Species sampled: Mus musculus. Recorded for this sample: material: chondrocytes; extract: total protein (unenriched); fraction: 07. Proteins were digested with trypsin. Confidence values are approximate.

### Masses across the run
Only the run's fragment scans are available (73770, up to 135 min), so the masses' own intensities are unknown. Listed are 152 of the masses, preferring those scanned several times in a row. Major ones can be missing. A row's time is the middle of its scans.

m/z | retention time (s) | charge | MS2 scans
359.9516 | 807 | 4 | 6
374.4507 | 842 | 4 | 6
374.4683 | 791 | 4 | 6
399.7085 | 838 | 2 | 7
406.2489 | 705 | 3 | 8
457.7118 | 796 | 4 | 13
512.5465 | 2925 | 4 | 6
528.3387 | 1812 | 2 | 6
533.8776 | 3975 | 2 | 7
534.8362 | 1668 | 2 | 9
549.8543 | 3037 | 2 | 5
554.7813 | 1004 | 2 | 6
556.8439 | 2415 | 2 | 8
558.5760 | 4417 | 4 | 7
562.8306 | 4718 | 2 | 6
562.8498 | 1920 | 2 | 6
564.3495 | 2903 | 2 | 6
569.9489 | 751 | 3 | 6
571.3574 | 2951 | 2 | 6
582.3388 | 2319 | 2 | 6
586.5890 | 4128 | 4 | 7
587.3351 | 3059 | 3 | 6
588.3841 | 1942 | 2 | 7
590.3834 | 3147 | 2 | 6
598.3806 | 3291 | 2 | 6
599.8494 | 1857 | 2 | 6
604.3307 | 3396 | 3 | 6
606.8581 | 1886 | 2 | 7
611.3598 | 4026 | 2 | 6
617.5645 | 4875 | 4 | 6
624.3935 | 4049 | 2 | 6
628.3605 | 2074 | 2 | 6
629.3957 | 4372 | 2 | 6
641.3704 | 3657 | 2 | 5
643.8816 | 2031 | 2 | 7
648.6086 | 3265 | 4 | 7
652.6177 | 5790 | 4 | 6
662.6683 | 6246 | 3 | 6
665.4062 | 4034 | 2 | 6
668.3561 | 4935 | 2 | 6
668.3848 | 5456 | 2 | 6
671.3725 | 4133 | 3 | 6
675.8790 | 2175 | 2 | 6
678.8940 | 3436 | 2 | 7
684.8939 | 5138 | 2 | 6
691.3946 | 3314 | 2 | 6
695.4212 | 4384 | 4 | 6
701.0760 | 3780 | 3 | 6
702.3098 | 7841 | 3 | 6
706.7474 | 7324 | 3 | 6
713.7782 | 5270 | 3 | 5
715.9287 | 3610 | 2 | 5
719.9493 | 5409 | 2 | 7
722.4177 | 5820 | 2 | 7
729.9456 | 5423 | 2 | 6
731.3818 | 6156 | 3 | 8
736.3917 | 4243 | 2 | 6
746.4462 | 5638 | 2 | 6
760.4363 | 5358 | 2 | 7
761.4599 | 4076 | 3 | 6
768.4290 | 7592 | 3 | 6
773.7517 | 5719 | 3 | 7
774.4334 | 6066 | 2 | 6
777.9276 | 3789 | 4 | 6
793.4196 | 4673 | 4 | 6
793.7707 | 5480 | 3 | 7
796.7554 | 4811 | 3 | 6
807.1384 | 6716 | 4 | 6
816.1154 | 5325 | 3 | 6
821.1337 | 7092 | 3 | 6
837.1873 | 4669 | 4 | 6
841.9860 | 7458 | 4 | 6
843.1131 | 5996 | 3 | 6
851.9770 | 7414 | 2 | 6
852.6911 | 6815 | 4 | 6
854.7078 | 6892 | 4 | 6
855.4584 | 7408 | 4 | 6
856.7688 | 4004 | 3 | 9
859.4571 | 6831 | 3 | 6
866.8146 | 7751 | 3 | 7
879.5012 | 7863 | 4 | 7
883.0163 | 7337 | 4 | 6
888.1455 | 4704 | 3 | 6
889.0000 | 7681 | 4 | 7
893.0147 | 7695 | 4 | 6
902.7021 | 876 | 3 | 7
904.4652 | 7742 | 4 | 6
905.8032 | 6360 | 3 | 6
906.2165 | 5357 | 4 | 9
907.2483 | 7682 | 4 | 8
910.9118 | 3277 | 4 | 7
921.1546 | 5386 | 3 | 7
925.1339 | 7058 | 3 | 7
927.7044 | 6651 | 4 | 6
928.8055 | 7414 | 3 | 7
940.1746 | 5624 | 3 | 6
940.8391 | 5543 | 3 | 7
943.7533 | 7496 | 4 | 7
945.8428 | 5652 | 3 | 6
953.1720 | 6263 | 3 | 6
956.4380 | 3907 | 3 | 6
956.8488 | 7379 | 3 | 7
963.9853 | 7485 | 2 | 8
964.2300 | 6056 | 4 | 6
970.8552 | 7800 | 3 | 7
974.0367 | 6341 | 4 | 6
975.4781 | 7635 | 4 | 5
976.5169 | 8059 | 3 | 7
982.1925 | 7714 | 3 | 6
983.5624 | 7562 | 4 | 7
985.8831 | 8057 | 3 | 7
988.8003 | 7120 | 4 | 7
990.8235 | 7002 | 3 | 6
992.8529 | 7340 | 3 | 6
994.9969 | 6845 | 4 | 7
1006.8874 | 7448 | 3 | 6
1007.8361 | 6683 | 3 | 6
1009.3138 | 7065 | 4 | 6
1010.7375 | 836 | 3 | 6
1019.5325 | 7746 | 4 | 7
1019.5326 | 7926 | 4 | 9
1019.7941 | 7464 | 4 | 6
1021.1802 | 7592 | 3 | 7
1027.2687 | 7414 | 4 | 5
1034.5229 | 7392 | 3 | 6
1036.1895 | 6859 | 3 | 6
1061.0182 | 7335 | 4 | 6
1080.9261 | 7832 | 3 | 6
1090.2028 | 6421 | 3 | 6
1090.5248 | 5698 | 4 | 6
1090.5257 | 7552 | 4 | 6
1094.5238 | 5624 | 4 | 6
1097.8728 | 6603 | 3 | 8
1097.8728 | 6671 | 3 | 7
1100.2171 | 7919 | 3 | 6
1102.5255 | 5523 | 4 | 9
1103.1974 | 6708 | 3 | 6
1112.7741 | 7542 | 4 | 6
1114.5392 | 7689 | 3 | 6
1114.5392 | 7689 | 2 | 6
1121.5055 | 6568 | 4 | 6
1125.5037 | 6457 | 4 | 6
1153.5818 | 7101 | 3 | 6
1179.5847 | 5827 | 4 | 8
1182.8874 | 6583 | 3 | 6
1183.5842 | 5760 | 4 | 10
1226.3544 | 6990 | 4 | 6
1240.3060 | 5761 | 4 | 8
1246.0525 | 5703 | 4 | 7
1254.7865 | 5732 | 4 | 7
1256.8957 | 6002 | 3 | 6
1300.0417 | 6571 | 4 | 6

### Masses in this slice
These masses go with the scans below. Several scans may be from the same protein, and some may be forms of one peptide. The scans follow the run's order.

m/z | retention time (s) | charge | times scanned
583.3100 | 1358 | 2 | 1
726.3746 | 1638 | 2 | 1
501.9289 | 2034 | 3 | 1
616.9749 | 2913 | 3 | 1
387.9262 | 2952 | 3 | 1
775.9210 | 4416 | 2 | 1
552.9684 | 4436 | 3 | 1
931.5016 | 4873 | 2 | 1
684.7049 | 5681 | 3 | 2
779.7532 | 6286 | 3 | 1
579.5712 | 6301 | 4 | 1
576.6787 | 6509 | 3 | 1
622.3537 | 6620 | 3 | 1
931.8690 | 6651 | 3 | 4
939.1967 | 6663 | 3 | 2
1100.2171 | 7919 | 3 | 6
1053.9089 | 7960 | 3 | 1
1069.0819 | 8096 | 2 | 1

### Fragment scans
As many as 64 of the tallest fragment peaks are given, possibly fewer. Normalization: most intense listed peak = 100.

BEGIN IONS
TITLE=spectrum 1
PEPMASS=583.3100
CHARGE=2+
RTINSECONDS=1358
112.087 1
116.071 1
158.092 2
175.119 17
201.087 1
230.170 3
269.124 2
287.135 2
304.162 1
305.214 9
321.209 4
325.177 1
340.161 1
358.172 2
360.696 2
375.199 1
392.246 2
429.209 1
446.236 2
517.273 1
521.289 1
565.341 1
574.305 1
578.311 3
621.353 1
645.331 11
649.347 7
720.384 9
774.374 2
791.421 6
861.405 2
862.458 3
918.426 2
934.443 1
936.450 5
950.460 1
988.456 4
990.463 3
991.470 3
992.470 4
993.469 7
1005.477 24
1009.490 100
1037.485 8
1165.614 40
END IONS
Proposed sequence: (+304.21)-SEGAAAAER
Reliability: confident
Source protein: Ubiquitin carboxyl-terminal hydrolase 8 (Usp8, Q80U87)
Assigned peaks: 175.119: y1+, 304.162: y2+, 375.199: y3+, 446.236: y4+, 517.273: y5+, 645.331: y7+, 774.374: y8+, 392.246: b1+, 521.289: b2+, 578.311: b3+, 649.347: b4+, 720.384: b5+, 791.421: b6+, 862.458: b7+, 158.092: y1-NH3+, 287.135: y2-NH3+, 358.172: y3-NH3+, 429.209: y4-NH3+, 621.353: a4+, 574.305: parent-H2O++, 1165.614: parent+, 112.087: immonium R-NH3, 305.214: cleaved tag

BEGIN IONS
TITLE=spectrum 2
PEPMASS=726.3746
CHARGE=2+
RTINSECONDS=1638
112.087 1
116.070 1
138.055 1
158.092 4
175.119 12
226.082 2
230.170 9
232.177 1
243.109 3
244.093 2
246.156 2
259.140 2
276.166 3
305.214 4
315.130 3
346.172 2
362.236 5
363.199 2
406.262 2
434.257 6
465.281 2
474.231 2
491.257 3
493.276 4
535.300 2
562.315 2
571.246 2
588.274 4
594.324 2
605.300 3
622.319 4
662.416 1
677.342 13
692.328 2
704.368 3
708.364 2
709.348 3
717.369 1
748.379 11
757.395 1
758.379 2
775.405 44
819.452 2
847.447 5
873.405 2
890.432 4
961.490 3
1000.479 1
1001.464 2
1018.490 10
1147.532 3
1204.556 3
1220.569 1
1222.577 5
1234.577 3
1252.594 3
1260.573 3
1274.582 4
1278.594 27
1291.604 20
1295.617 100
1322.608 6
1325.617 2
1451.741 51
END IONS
Proposed sequence: (+304.21)-EQDAVNQSTR
Reliability: confident
Source protein: Eukaryotic elongation factor 2 kinase (Eef2k, O08796)
Assigned peaks: 175.119: y1+, 276.166: y2+, 363.199: y3+, 491.257: y4+, 605.300: y5+, 704.368: y6+, 775.405: y7+, 890.432: y8+, 1018.490: y9+, 434.257: b1+, 562.315: b2+, 677.342: b3+, 748.379: b4+, 847.447: b5+, 961.490: b6+, 158.092: y1-NH3+, 259.140: y2-NH3+, 346.172: y3-NH3+, 474.231: y4-NH3+, 588.274: y5-NH3+, 757.395: y7-H2O+, 758.379: y7-NH3+, 873.405: y8-NH3+, 1000.479: y9-H2O+, 1001.464: y9-NH3+, 406.262: a1+, 819.452: a5+, 717.369: parent-H2O++, 1451.741: parent+, 315.130: int(QDA), 112.087: immonium R-NH3, 305.214: cleaved tag

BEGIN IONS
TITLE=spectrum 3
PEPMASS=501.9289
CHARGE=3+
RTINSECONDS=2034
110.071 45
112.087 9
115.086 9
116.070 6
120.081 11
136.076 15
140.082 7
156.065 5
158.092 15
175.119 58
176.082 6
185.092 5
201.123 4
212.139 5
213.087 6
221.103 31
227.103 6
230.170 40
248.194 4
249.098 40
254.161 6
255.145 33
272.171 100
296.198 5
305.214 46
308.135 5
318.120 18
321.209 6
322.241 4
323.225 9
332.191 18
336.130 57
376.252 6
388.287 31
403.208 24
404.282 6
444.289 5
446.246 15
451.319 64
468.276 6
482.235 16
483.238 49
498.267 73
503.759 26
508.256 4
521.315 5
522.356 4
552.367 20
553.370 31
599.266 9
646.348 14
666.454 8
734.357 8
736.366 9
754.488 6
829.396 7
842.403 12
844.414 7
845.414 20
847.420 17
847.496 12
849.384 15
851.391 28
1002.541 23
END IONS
Proposed sequence: (+304.21)-RSDLDDPEPR
Reliability: confident
Source protein: Eukaryotic elongation factor 2 kinase (Eef2k, O08796)
Assigned peaks: 175.119: y1+, 272.171: y2+, 498.267: y4+, 332.191: b3++, 446.246: b5++, 503.759: b6++, 158.092: y1-NH3+, 254.161: y2-H2O+, 255.145: y2-NH3+, 646.348: b3-NH3+, 112.087: immonium R-NH3, 305.214: cleaved tag

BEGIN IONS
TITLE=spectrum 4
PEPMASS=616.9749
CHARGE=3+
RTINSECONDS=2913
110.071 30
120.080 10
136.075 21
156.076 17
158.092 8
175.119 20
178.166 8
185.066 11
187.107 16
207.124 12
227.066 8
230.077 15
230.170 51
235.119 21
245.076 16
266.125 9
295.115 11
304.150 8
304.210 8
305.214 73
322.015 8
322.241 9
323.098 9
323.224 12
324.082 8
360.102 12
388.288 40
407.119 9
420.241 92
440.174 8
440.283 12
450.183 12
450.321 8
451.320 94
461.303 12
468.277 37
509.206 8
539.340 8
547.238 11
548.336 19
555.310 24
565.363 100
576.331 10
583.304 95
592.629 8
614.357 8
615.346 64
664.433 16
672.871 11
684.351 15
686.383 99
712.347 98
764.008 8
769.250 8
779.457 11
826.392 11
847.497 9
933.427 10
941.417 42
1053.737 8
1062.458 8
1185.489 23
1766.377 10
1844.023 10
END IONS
Proposed sequence: (+304.21)-DYENDEDVNK(+304.21)
Reliability: confident
Source protein: Trafficking protein particle complex subunit 3 (Trappc3, O55013)
Assigned peaks: 451.320: y1+, 565.363: y2+, 664.433: y3+, 779.457: y4+, 420.241: b1+, 583.304: b2+, 712.347: b3+, 826.392: b4+, 941.417: b5+, 1185.489: b7+, 548.336: y2-NH3+, 555.310: a2+, 684.351: a3+, 227.066: int(DE-H2O), 230.077: int(ND), 245.076: int(DE), 360.102: int(DED), 136.075: immonium Y, 305.214: cleaved tag

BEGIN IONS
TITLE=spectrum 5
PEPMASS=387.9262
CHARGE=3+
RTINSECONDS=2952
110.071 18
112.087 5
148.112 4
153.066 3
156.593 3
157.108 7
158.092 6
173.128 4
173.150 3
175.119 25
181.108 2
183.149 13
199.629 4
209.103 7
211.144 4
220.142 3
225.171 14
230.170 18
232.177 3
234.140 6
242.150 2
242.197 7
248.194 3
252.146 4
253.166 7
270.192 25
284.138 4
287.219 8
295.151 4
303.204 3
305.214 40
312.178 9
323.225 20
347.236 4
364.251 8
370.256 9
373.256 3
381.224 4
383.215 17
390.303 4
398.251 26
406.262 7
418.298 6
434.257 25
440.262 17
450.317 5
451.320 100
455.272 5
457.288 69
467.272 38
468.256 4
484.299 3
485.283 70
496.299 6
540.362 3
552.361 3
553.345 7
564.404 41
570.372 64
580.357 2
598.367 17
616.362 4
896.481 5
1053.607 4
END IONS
Proposed sequence: RLQSIIK(+304.21)
Reliability: fairly confident
Source protein: Reticulocalbin-2 (Rcn2, Q8BP92) (or a close relative)
Assigned peaks: 451.320: y1+, 564.404: y2+, 270.192: b2+, 398.251: b3+, 199.629: b3++, 485.283: b4+, 598.367: b5+, 253.166: b2-NH3+, 381.224: b3-NH3+, 467.272: b4-H2O+, 468.256: b4-NH3+, 234.140: b4-H2O++, 580.357: b5-H2O+, 242.197: a2+, 370.256: a3+, 457.288: a4+, 570.372: a5+, 242.150: int(LQ), 112.087: immonium R-NH3, 305.214: cleaved tag

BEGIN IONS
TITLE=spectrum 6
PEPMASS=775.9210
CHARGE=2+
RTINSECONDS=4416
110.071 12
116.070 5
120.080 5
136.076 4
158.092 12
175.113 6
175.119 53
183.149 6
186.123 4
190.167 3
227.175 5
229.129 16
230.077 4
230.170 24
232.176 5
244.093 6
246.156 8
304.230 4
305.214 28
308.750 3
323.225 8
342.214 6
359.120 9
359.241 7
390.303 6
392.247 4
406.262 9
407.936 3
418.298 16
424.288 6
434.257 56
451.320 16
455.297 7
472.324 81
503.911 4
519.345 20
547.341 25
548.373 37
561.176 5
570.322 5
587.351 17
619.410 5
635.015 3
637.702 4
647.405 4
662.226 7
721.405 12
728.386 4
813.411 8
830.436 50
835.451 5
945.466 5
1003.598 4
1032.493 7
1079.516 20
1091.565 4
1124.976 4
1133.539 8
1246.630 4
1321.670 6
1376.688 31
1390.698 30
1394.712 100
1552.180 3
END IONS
Proposed sequence: (+304.21)-LTSDNEDLLAR
Reliability: confident
Source protein: GRIP and coiled-coil domain-containing protein 2 (Gcc2, Q8CHG3)
Assigned peaks: 175.119: y1+, 246.156: y2+, 359.241: y3+, 472.324: y4+, 587.351: y5+, 830.436: y7+, 945.466: y8+, 1032.493: y9+, 1133.539: y10+, 418.298: b1+, 519.345: b2+, 721.405: b4+, 835.451: b5+, 1079.516: b7+, 158.092: y1-NH3+, 229.129: y2-NH3+, 342.214: y3-NH3+, 455.297: y4-NH3+, 570.322: y5-NH3+, 813.411: y7-NH3+, 390.303: a1+, 227.175: int(LL), 230.077: int(DN), 244.093: int(NE), 359.120: int(DNE), 305.214: cleaved tag

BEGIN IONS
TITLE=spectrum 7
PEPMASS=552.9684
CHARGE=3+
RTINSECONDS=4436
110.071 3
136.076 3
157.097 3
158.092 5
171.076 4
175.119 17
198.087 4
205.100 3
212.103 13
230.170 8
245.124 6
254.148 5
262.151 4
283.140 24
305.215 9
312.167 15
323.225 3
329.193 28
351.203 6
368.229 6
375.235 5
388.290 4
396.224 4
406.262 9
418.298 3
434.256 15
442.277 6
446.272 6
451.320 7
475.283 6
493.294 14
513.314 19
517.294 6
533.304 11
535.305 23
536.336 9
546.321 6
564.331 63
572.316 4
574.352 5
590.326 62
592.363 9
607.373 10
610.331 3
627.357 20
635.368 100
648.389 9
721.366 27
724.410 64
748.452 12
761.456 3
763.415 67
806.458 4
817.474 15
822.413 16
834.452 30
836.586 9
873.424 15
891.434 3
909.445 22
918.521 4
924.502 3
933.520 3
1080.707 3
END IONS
Proposed sequence: (+304.21)-TSAALSTMGSAISR
Reliability: confident
Source protein: Tumor protein D54 (Tpd52l2, Q9CYZ2)
Assigned peaks: 175.119: y1+, 262.151: y2+, 375.235: y3+, 446.272: y4+, 533.304: y5+, 590.326: y6+, 721.366: y7+, 822.413: y8+, 909.445: y9+, 406.262: b1+, 493.294: b2+, 564.331: b3+, 635.368: b4+, 748.452: b5+, 158.092: y1-NH3+, 245.124: y2-NH3+, 572.316: y6-H2O+, 891.434: y9-H2O+, 475.283: b2-H2O+, 546.321: b3-H2O+, 817.474: b6-H2O+, 918.521: b7-H2O+, 536.336: a3+, 607.373: a4+, 305.215: cleaved tag

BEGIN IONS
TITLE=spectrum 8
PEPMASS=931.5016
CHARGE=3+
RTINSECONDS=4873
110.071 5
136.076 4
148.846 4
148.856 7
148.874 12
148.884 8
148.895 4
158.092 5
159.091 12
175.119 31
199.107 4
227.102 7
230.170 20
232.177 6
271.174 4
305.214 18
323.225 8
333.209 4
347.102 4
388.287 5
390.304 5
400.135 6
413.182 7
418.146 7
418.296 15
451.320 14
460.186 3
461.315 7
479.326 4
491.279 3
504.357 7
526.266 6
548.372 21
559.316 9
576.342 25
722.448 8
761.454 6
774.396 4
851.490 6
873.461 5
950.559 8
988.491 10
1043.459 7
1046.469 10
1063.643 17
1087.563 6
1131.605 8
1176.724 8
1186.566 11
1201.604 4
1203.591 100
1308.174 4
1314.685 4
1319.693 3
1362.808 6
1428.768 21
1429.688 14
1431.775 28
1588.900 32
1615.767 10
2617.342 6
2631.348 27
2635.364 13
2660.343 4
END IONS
Proposed sequence: (+304.21)-RDPTANEDPEWILVEK(+304.21)DR selected as M+1
Reliability: confident
Source protein: Reticulocalbin-2 (Rcn2, Q8BP92)
Assigned peaks: 175.119: y1+, 722.448: y3+, 851.490: y4+, 950.559: y5+, 1063.643: y6+, 1176.724: y7+, 1362.808: y8+, 1588.900: y10+, 461.315: b1+, 576.342: b2+, 1203.591: b8+, 1429.688: b10+, 1615.767: b11+, 158.092: y1-NH3+, 559.316: b2-NH3+, 1186.566: b8-NH3+, 199.107: int(PT), 227.102: int(PE), 413.182: int(PEW), 526.266: int(PEWI), 159.091: immonium W, 305.214: cleaved tag

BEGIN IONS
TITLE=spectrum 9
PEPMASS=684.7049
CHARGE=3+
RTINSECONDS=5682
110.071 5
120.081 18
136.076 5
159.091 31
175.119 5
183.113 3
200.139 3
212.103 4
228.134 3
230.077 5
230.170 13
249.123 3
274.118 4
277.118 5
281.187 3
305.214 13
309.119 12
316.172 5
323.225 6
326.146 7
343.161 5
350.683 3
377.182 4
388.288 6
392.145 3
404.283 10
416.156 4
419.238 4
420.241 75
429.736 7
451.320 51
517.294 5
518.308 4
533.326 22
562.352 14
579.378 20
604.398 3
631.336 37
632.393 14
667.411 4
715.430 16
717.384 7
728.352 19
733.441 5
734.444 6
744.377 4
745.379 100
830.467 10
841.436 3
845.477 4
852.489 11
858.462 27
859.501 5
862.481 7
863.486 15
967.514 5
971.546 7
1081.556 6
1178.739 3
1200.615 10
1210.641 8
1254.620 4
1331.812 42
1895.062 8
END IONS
Proposed sequence: (+304.21)-DPNNLLNDWSQK(+304.21)
Reliability: confident
Source protein: 26S proteasome non-ATPase regulatory subunit 12 (Psmd12, Q9D8W5)
Assigned peaks: 451.320: y1+, 579.378: y2+, 852.489: y4+, 967.514: y5+, 1081.556: y6+, 420.241: b1+, 517.294: b2+, 631.336: b3+, 745.379: b4+, 858.462: b5+, 971.546: b6+, 1200.615: b8+, 562.352: y2-NH3+, 728.352: b4-NH3+, 841.436: b5-NH3+, 717.384: a4+, 830.467: a5+, 200.139: int(NL-CO), 212.103: int(PN), 228.134: int(NL), 230.077: int(ND), 274.118: int(WS), 326.146: int(PNN), 343.161: int(LND), 416.156: int(NDW), 159.091: immonium W, 305.214: cleaved tag

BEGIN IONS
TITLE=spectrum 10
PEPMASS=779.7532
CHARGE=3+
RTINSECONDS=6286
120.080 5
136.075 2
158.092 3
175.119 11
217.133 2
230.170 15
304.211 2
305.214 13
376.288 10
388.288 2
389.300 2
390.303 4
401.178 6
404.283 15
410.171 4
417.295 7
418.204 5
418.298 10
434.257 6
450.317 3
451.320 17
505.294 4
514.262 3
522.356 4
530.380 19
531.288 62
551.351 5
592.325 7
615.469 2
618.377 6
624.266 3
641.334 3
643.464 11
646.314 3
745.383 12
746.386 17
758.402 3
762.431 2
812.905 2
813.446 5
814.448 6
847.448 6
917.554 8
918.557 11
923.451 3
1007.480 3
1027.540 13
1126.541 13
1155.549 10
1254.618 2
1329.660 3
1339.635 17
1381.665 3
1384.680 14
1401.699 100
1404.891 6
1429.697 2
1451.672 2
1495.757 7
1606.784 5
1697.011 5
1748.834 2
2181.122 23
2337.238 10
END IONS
Proposed sequence: (+304.21)-EALLGVQEDVDEYVK(+304.21) plus a sodium ion in place of a proton (+21.982 Da), site not determined
Reliability: tentative
Source protein: Reticulocalbin-2 (Rcn2, Q8BP92), if the peptide is right
Assigned peaks: 451.320: y1+, 1606.784: y11+, 434.257: b1+, 505.294: b2+, 618.377: b3+, 1495.757: b11+, 2337.238: parent+, 136.075: immonium Y, 305.214: cleaved tag

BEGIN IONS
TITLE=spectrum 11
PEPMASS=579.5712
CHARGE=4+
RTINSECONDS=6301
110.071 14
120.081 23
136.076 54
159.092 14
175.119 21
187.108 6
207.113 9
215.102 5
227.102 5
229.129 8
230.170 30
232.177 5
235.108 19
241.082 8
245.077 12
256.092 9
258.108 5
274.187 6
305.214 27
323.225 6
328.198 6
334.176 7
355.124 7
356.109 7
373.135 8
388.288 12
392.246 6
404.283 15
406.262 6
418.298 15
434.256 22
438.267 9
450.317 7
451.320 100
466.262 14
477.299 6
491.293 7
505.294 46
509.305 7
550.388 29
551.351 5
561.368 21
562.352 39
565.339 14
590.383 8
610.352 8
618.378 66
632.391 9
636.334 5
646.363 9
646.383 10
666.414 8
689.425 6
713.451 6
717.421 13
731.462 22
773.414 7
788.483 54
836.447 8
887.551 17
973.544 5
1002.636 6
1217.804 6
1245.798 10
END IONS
Proposed sequence: (+304.21)-EALLGVQEDVDEYVK(+304.21)
Reliability: confident
Source protein: Reticulocalbin-2 (Rcn2, Q8BP92)
Assigned peaks: 451.320: y1+, 550.388: y2+, 713.451: y3+, 434.256: b1+, 505.294: b2+, 618.378: b3+, 731.462: b4+, 788.483: b5+, 887.551: b6+, 406.262: a1+, 477.299: a2+, 590.383: a3+, 187.108: int(DV-CO), 215.102: int(DV), 245.077: int(ED), 258.108: int(QE), 355.124: int(QED-H2O), 373.135: int(QED), 136.076: immonium Y, 305.214: cleaved tag

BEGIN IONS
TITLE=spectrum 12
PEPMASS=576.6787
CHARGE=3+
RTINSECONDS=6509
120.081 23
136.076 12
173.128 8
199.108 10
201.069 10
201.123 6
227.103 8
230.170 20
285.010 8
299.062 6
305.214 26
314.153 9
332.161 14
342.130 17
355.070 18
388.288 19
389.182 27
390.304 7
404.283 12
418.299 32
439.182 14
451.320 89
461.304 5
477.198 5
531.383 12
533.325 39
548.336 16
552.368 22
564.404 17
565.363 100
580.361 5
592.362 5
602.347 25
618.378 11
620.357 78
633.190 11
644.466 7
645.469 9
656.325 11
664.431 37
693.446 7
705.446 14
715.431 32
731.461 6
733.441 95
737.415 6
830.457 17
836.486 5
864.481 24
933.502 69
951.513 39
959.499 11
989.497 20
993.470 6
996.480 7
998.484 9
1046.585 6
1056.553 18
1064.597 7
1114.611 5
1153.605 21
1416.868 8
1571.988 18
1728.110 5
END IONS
Proposed sequence: (+304.21)-LN(+0.98)SLMSLVNK(+304.21)
Reliability: confident
Source protein: 26S proteasome non-ATPase regulatory subunit 12 (Psmd12, Q9D8W5)
Assigned peaks: 451.320: y1+, 565.363: y2+, 664.431: y3+, 418.299: b1+, 533.325: b2+, 620.357: b3+, 733.441: b4+, 864.481: b5+, 951.513: b6+, 1064.597: b7+, 548.336: y2-NH3+, 602.347: b3-H2O+, 715.431: b4-H2O+, 933.502: b6-H2O+, 1046.585: b7-H2O+, 390.304: a1+, 592.362: a3+, 705.446: a4+, 836.486: a5+, 173.128: int(SL-CO), 201.123: int(SL), 305.214: cleaved tag

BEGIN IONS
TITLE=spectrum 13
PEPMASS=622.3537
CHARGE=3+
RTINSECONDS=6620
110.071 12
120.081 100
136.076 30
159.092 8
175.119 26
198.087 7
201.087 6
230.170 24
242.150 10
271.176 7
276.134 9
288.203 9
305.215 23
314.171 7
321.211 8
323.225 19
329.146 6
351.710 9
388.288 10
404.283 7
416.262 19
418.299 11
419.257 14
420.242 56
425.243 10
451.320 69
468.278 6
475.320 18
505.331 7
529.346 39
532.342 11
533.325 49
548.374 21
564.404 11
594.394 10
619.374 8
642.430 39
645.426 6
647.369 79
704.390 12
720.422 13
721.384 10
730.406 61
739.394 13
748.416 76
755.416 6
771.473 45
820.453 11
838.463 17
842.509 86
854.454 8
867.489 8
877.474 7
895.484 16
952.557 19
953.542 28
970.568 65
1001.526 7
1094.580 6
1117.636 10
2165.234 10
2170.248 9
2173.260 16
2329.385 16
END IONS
Proposed sequence: (+304.21)-DINTFQAEILQLR
Reliability: confident
Source protein: GRIP and coiled-coil domain-containing protein 2 (Gcc2, Q8CHG3)
Assigned peaks: 175.119: y1+, 288.203: y2+, 416.262: y3+, 529.346: y4+, 642.430: y5+, 771.473: y6+, 842.509: y7+, 970.568: y8+, 1117.636: y9+, 420.242: b1+, 533.325: b2+, 647.369: b3+, 748.416: b4+, 895.484: b5+, 1094.580: b7+, 271.176: y2-NH3+, 952.557: y8-H2O+, 953.542: y8-NH3+, 730.406: b4-H2O+, 877.474: b5-H2O+, 505.331: a2+, 619.374: a3+, 720.422: a4+, 867.489: a5+, 201.087: int(AE), 242.150: int(LQ), 276.134: int(FQ), 314.171: int(AEI), 329.146: int(QAE), 120.081: immonium F, 305.215: cleaved tag

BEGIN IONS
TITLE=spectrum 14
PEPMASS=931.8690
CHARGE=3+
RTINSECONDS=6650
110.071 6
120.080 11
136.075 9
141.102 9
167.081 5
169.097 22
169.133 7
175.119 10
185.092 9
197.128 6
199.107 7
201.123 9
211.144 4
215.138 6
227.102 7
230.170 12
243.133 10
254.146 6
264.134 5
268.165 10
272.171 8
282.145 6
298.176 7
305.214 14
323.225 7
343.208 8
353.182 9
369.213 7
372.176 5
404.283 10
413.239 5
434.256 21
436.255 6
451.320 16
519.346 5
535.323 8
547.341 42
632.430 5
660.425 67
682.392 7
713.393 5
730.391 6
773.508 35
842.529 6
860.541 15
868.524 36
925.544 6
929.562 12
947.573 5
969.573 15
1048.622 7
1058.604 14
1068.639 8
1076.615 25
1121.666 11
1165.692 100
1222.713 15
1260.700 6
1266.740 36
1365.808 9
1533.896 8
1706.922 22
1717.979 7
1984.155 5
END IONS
Proposed sequence: (+304.21)-ELILSSEPSPAVTPVTPTTLIAPR
Reliability: confident
Source protein: Sorting nexin-2 (Snx2, Q9CWK8)
Assigned peaks: 175.119: y1+, 272.171: y2+, 343.208: y3+, 868.524: y8+, 969.573: y9+, 1068.639: y10+, 1165.692: y11+, 1266.740: y12+, 1365.808: y13+, 1533.896: y15+, 1717.979: y17+, 434.256: b1+, 547.341: b2+, 660.425: b3+, 773.508: b4+, 860.541: b5+, 947.573: b6+, 1076.615: b7+, 1260.700: b9+, 842.529: b5-H2O+, 929.562: b6-H2O+, 1058.604: b7-H2O+, 519.346: a2+, 632.430: a3+, 1048.622: a7+, 141.102: int(PA-CO), 167.081: int(PS-H2O), 169.097: int(PA), 169.133: int(PV-CO), 185.092: int(PS), 197.128: int(PV), 199.107: int(TP), 201.123: int(LS), 215.138: int(TL), 227.102: int(EP), 264.134: int(PSP-H2O), 268.165: int(PAV), 282.145: int(PSP), 298.176: int(VTP), 353.182: int(PSPA), 369.213: int(PAVT), 413.239: int(PTTL), 305.214: cleaved tag

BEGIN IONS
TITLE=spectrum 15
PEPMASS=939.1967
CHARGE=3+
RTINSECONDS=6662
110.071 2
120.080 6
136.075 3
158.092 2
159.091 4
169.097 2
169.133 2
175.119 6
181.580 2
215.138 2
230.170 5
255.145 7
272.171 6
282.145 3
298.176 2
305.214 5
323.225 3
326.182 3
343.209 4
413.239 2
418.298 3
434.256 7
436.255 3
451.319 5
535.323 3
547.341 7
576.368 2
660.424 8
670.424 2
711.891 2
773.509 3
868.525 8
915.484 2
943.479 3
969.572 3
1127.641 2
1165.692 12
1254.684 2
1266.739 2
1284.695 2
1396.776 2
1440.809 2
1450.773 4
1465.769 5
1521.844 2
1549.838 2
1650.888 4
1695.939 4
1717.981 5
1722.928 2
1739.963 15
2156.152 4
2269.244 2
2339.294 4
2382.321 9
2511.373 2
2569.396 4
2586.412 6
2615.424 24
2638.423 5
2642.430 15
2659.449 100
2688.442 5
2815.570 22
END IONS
Compared with scan 14, the neutral mass is about 21.98 Da heavier. Recurring here: that scan's y1+, y2+, y3+, y8+, y9+, y11+, y12+ and y17+.
Proposed sequence: (+304.21)-ELILSSEPSPAVTPVTPTTLIAPR with a sodium ion in place of a proton (+21.982 Da) (unlocalised)
Reliability: fairly confident
Source protein: Sorting nexin-2 (Snx2, Q9CWK8)
Assigned peaks: 175.119: y1+, 272.171: y2+, 343.209: y3+, 670.424: y6+, 868.525: y8+, 969.572: y9+, 1165.692: y11+, 1266.739: y12+, 1717.981: y17+, 2156.152: y21+, 2269.244: y22+, 2382.321: y23+, 434.256: b1+, 547.341: b2+, 660.424: b3+, 773.509: b4+, 1450.773: b11+, 1549.838: b12+, 1650.888: b13+, 158.092: y1-NH3+, 255.145: y2-NH3+, 326.182: y3-NH3+, 1521.844: a12+, 2815.570: parent+, 282.145: int(PSP), 298.176: int(VTP), 413.239: int(PTTL), 305.214: cleaved tag

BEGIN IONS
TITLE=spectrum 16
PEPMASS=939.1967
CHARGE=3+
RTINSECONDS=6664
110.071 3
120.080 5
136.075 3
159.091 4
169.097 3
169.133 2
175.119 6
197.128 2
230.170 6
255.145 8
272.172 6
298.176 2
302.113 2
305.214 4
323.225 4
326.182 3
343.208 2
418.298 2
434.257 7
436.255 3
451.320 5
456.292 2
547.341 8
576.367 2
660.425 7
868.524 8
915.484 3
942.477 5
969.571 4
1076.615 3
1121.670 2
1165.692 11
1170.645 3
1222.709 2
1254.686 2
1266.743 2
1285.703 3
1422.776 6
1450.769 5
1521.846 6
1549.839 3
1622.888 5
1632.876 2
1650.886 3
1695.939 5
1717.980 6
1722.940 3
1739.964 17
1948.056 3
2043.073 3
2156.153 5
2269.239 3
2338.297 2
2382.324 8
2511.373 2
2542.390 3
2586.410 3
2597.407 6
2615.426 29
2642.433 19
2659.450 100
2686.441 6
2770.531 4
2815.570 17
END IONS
The same precursor as scan 15 and at about the same time. Recurring here: that scan's y8+, y9+, y11+, y12+, y17+, y21+, y22+ and y23+.
Proposed sequence: (+304.21)-ELILSSEPSPAVTPVTPTTLIAPR and a sodium ion in place of a proton (+21.982 Da), position not fixed by the fragments
Reliability: fairly confident
Source protein: Sorting nexin-2 (Snx2, Q9CWK8)
Assigned peaks: 175.119: y1+, 272.172: y2+, 343.208: y3+, 456.292: y4+, 868.524: y8+, 969.571: y9+, 1165.692: y11+, 1266.743: y12+, 1717.980: y17+, 2043.073: y20+, 2156.153: y21+, 2269.239: y22+, 2382.324: y23+, 434.257: b1+, 547.341: b2+, 660.425: b3+, 1450.769: b11+, 1549.839: b12+, 1650.886: b13+, 1948.056: b16+, 255.145: y2-NH3+, 326.182: y3-NH3+, 1632.876: b13-H2O+, 1422.776: a11+, 1521.846: a12+, 1622.888: a13+, 2815.570: parent+, 298.176: int(VTP), 305.214: cleaved tag

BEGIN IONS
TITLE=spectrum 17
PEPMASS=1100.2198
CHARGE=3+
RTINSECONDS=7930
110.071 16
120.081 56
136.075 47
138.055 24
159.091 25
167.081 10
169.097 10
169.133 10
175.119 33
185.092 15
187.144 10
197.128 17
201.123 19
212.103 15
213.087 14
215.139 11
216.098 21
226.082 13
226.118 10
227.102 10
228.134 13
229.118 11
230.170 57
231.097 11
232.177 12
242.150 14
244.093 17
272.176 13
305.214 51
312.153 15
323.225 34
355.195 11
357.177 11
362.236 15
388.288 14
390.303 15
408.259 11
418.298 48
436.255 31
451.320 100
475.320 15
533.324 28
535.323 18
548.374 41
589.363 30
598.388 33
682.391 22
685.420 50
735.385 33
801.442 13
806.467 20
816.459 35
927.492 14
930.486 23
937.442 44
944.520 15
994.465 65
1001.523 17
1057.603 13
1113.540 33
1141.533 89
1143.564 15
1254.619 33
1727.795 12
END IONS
Proposed sequence: (+304.21)-IDSDSDGFLTENELSQWIQMSFK(+304.21)
Reliability: confident
Source protein: Reticulocalbin-2 (Rcn2, Q8BP92)
Assigned peaks: 451.320: y1+, 598.388: y2+, 685.420: y3+, 816.459: y4+, 944.520: y5+, 1057.603: y6+, 418.298: b1+, 533.324: b2+, 735.385: b4+, 937.442: b6+, 994.465: b7+, 1141.533: b8+, 1254.619: b9+, 1727.795: b13+, 927.492: y5-NH3+, 390.303: a1+, 1113.540: a8+, 187.144: int(LT-CO), 197.128: int(LT-H2O), 201.123: int(LS), 213.087: int(TE-H2O), 215.139: int(LT), 216.098: int(SQ), 226.082: int(EN-H2O), 231.097: int(TE), 242.150: int(IQ), 244.093: int(EN), 357.177: int(NEL), 120.081: immonium F, 159.091: immonium W, 305.214: cleaved tag

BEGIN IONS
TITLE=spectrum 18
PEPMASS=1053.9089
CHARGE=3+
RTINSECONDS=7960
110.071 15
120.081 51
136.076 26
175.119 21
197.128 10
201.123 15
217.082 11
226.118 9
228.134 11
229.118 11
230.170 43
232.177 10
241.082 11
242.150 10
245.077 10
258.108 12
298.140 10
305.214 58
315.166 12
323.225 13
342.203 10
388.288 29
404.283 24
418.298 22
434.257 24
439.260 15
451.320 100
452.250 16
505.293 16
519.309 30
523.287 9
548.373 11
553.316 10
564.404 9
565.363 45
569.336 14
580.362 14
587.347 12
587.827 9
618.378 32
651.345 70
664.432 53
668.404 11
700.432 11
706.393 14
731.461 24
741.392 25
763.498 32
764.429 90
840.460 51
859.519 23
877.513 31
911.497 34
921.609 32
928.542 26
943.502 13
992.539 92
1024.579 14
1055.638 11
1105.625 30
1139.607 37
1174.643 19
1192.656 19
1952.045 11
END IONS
Proposed sequence: (+304.21)-M(+15.99)AQLLDLSVDESEAFLSNLVVNK(+304.21)
Reliability: confident
Source protein: 26S proteasome non-ATPase regulatory subunit 12 (Psmd12, Q9D8W5)
Assigned peaks: 451.320: y1+, 565.363: y2+, 664.432: y3+, 763.498: y4+, 452.250: b1+, 523.287: b2+, 651.345: b3+, 764.429: b4+, 877.513: b5+, 992.539: b6+, 1105.625: b7+, 1192.656: b8+, 587.347: b3-CH4SO+, 700.432: b4-CH4SO+, 928.542: b6-CH4SO+, 1174.643: b8-H2O+, 201.123: int(LS), 217.082: int(ES), 228.134: int(NL), 229.118: int(LD), 242.150: int(QL), 245.077: int(DE), 315.166: int(LSN), 342.203: int(LLD), 120.081: immonium F, 305.214: cleaved tag

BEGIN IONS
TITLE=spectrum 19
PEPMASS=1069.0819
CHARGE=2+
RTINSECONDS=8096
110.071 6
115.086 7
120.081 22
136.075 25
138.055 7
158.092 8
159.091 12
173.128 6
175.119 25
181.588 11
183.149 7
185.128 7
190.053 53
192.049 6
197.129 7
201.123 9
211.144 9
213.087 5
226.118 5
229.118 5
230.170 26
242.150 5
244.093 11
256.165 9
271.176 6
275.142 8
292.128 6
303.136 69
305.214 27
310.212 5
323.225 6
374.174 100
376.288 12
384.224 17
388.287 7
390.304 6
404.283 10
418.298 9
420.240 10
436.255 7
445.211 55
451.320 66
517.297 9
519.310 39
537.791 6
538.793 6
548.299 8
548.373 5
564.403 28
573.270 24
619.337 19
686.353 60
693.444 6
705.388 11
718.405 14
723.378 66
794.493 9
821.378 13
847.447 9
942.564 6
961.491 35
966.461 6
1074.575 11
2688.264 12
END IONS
Proposed sequence: (+42.01)-M(+15.99)IAAQLLAYYFTELK(+304.21)
Reliability: confident
Source protein: Isoform HK1 of Hexokinase-1 (Hk1, P17710-3) (or a close relative)
Assigned peaks: 451.320: y1+, 564.403: y2+, 693.444: y3+, 794.493: y4+, 190.053: b1+, 303.136: b2+, 374.174: b3+, 445.211: b4+, 573.270: b5+, 686.353: b6+, 275.142: a2+, 185.128: int(IA), 242.150: int(QL), 256.165: int(IAA), 384.224: int(IAAQ), 120.081: immonium F, 136.075: immonium Y, 305.214: cleaved tag

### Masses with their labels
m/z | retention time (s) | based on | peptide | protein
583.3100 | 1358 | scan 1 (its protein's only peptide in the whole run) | (+304.21)-SEGAAAAER | Usp8 (rests on one peptide)
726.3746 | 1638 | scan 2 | (+304.21)-EQDAVNQSTR | Eef2k
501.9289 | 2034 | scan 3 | (+304.21)-RSDLDDPEPR | Eef2k
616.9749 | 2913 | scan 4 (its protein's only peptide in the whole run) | (+304.21)-DYENDEDVNK(+304.21) | Trappc3 (rests on one peptide)
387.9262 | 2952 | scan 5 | RLQSIIK(+304.21) | Rcn2 (or a close relative)
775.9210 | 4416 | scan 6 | (+304.21)-LTSDNEDLLAR | Gcc2
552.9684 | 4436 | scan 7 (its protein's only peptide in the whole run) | (+304.21)-TSAALSTMGSAISR | Tpd52l2 (rests on one peptide)
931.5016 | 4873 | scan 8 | (+304.21)-RDPTANEDPEWILVEK(+304.21)DR selected as M+1 | Rcn2
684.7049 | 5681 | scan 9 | (+304.21)-DPNNLLNDWSQK(+304.21) | Psmd12
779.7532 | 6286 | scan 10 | (+304.21)-EALLGVQEDVDEYVK(+304.21) and a sodium ion in place of a proton (+21.982 Da), position not fixed by the fragments (only a guess) | Rcn2, if the peptide is right
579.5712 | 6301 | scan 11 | (+304.21)-EALLGVQEDVDEYVK(+304.21) | Rcn2
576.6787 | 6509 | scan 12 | (+304.21)-LN(+0.98)SLMSLVNK(+304.21) | Psmd12
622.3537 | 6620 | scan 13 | (+304.21)-DINTFQAEILQLR | Gcc2
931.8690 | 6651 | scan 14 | (+304.21)-ELILSSEPSPAVTPVTPTTLIAPR | Snx2
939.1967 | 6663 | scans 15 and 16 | (+304.21)-ELILSSEPSPAVTPVTPTTLIAPR with a sodium ion in place of a proton (+21.982 Da); the site is not settled | Snx2
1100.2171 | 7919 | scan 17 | (+304.21)-IDSDSDGFLTENELSQWIQMSFK(+304.21) | Rcn2
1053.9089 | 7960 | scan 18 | (+304.21)-M(+15.99)AQLLDLSVDESEAFLSNLVVNK(+304.21) | Psmd12
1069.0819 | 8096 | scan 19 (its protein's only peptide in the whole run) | (+42.01)-M(+15.99)IAAQLLAYYFTELK(+304.21) | Hk1 (or a close relative) (rests on one peptide)

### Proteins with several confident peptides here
- Scans 2 and 3: 2 peptides of Eukaryotic elongation factor 2 kinase (Eef2k, O08796). These scans cover residues 331-340 and 447-456 of its 724 residues.
- Scans 5, 8, 11 and 17: 4 peptides of Reticulocalbin-2 (Rcn2, Q8BP92). These scans cover residues 45-59, 68-74, 76-98 and 220-237 of its 320 residues. 1 of the peptides could also come from a close relative. Scan 10 may belong here too.
- Scans 6 and 13: 2 peptides of GRIP and coiled-coil domain-containing protein 2 (Gcc2, Q8CHG3). These scans cover residues 232-244 and 1056-1066 of its 1680 residues.
- Scans 9, 12 and 18: 3 peptides of 26S proteasome non-ATPase regulatory subunit 12 (Psmd12, Q9D8W5). These scans cover residues 378-400 and 420-441 of its 456 residues.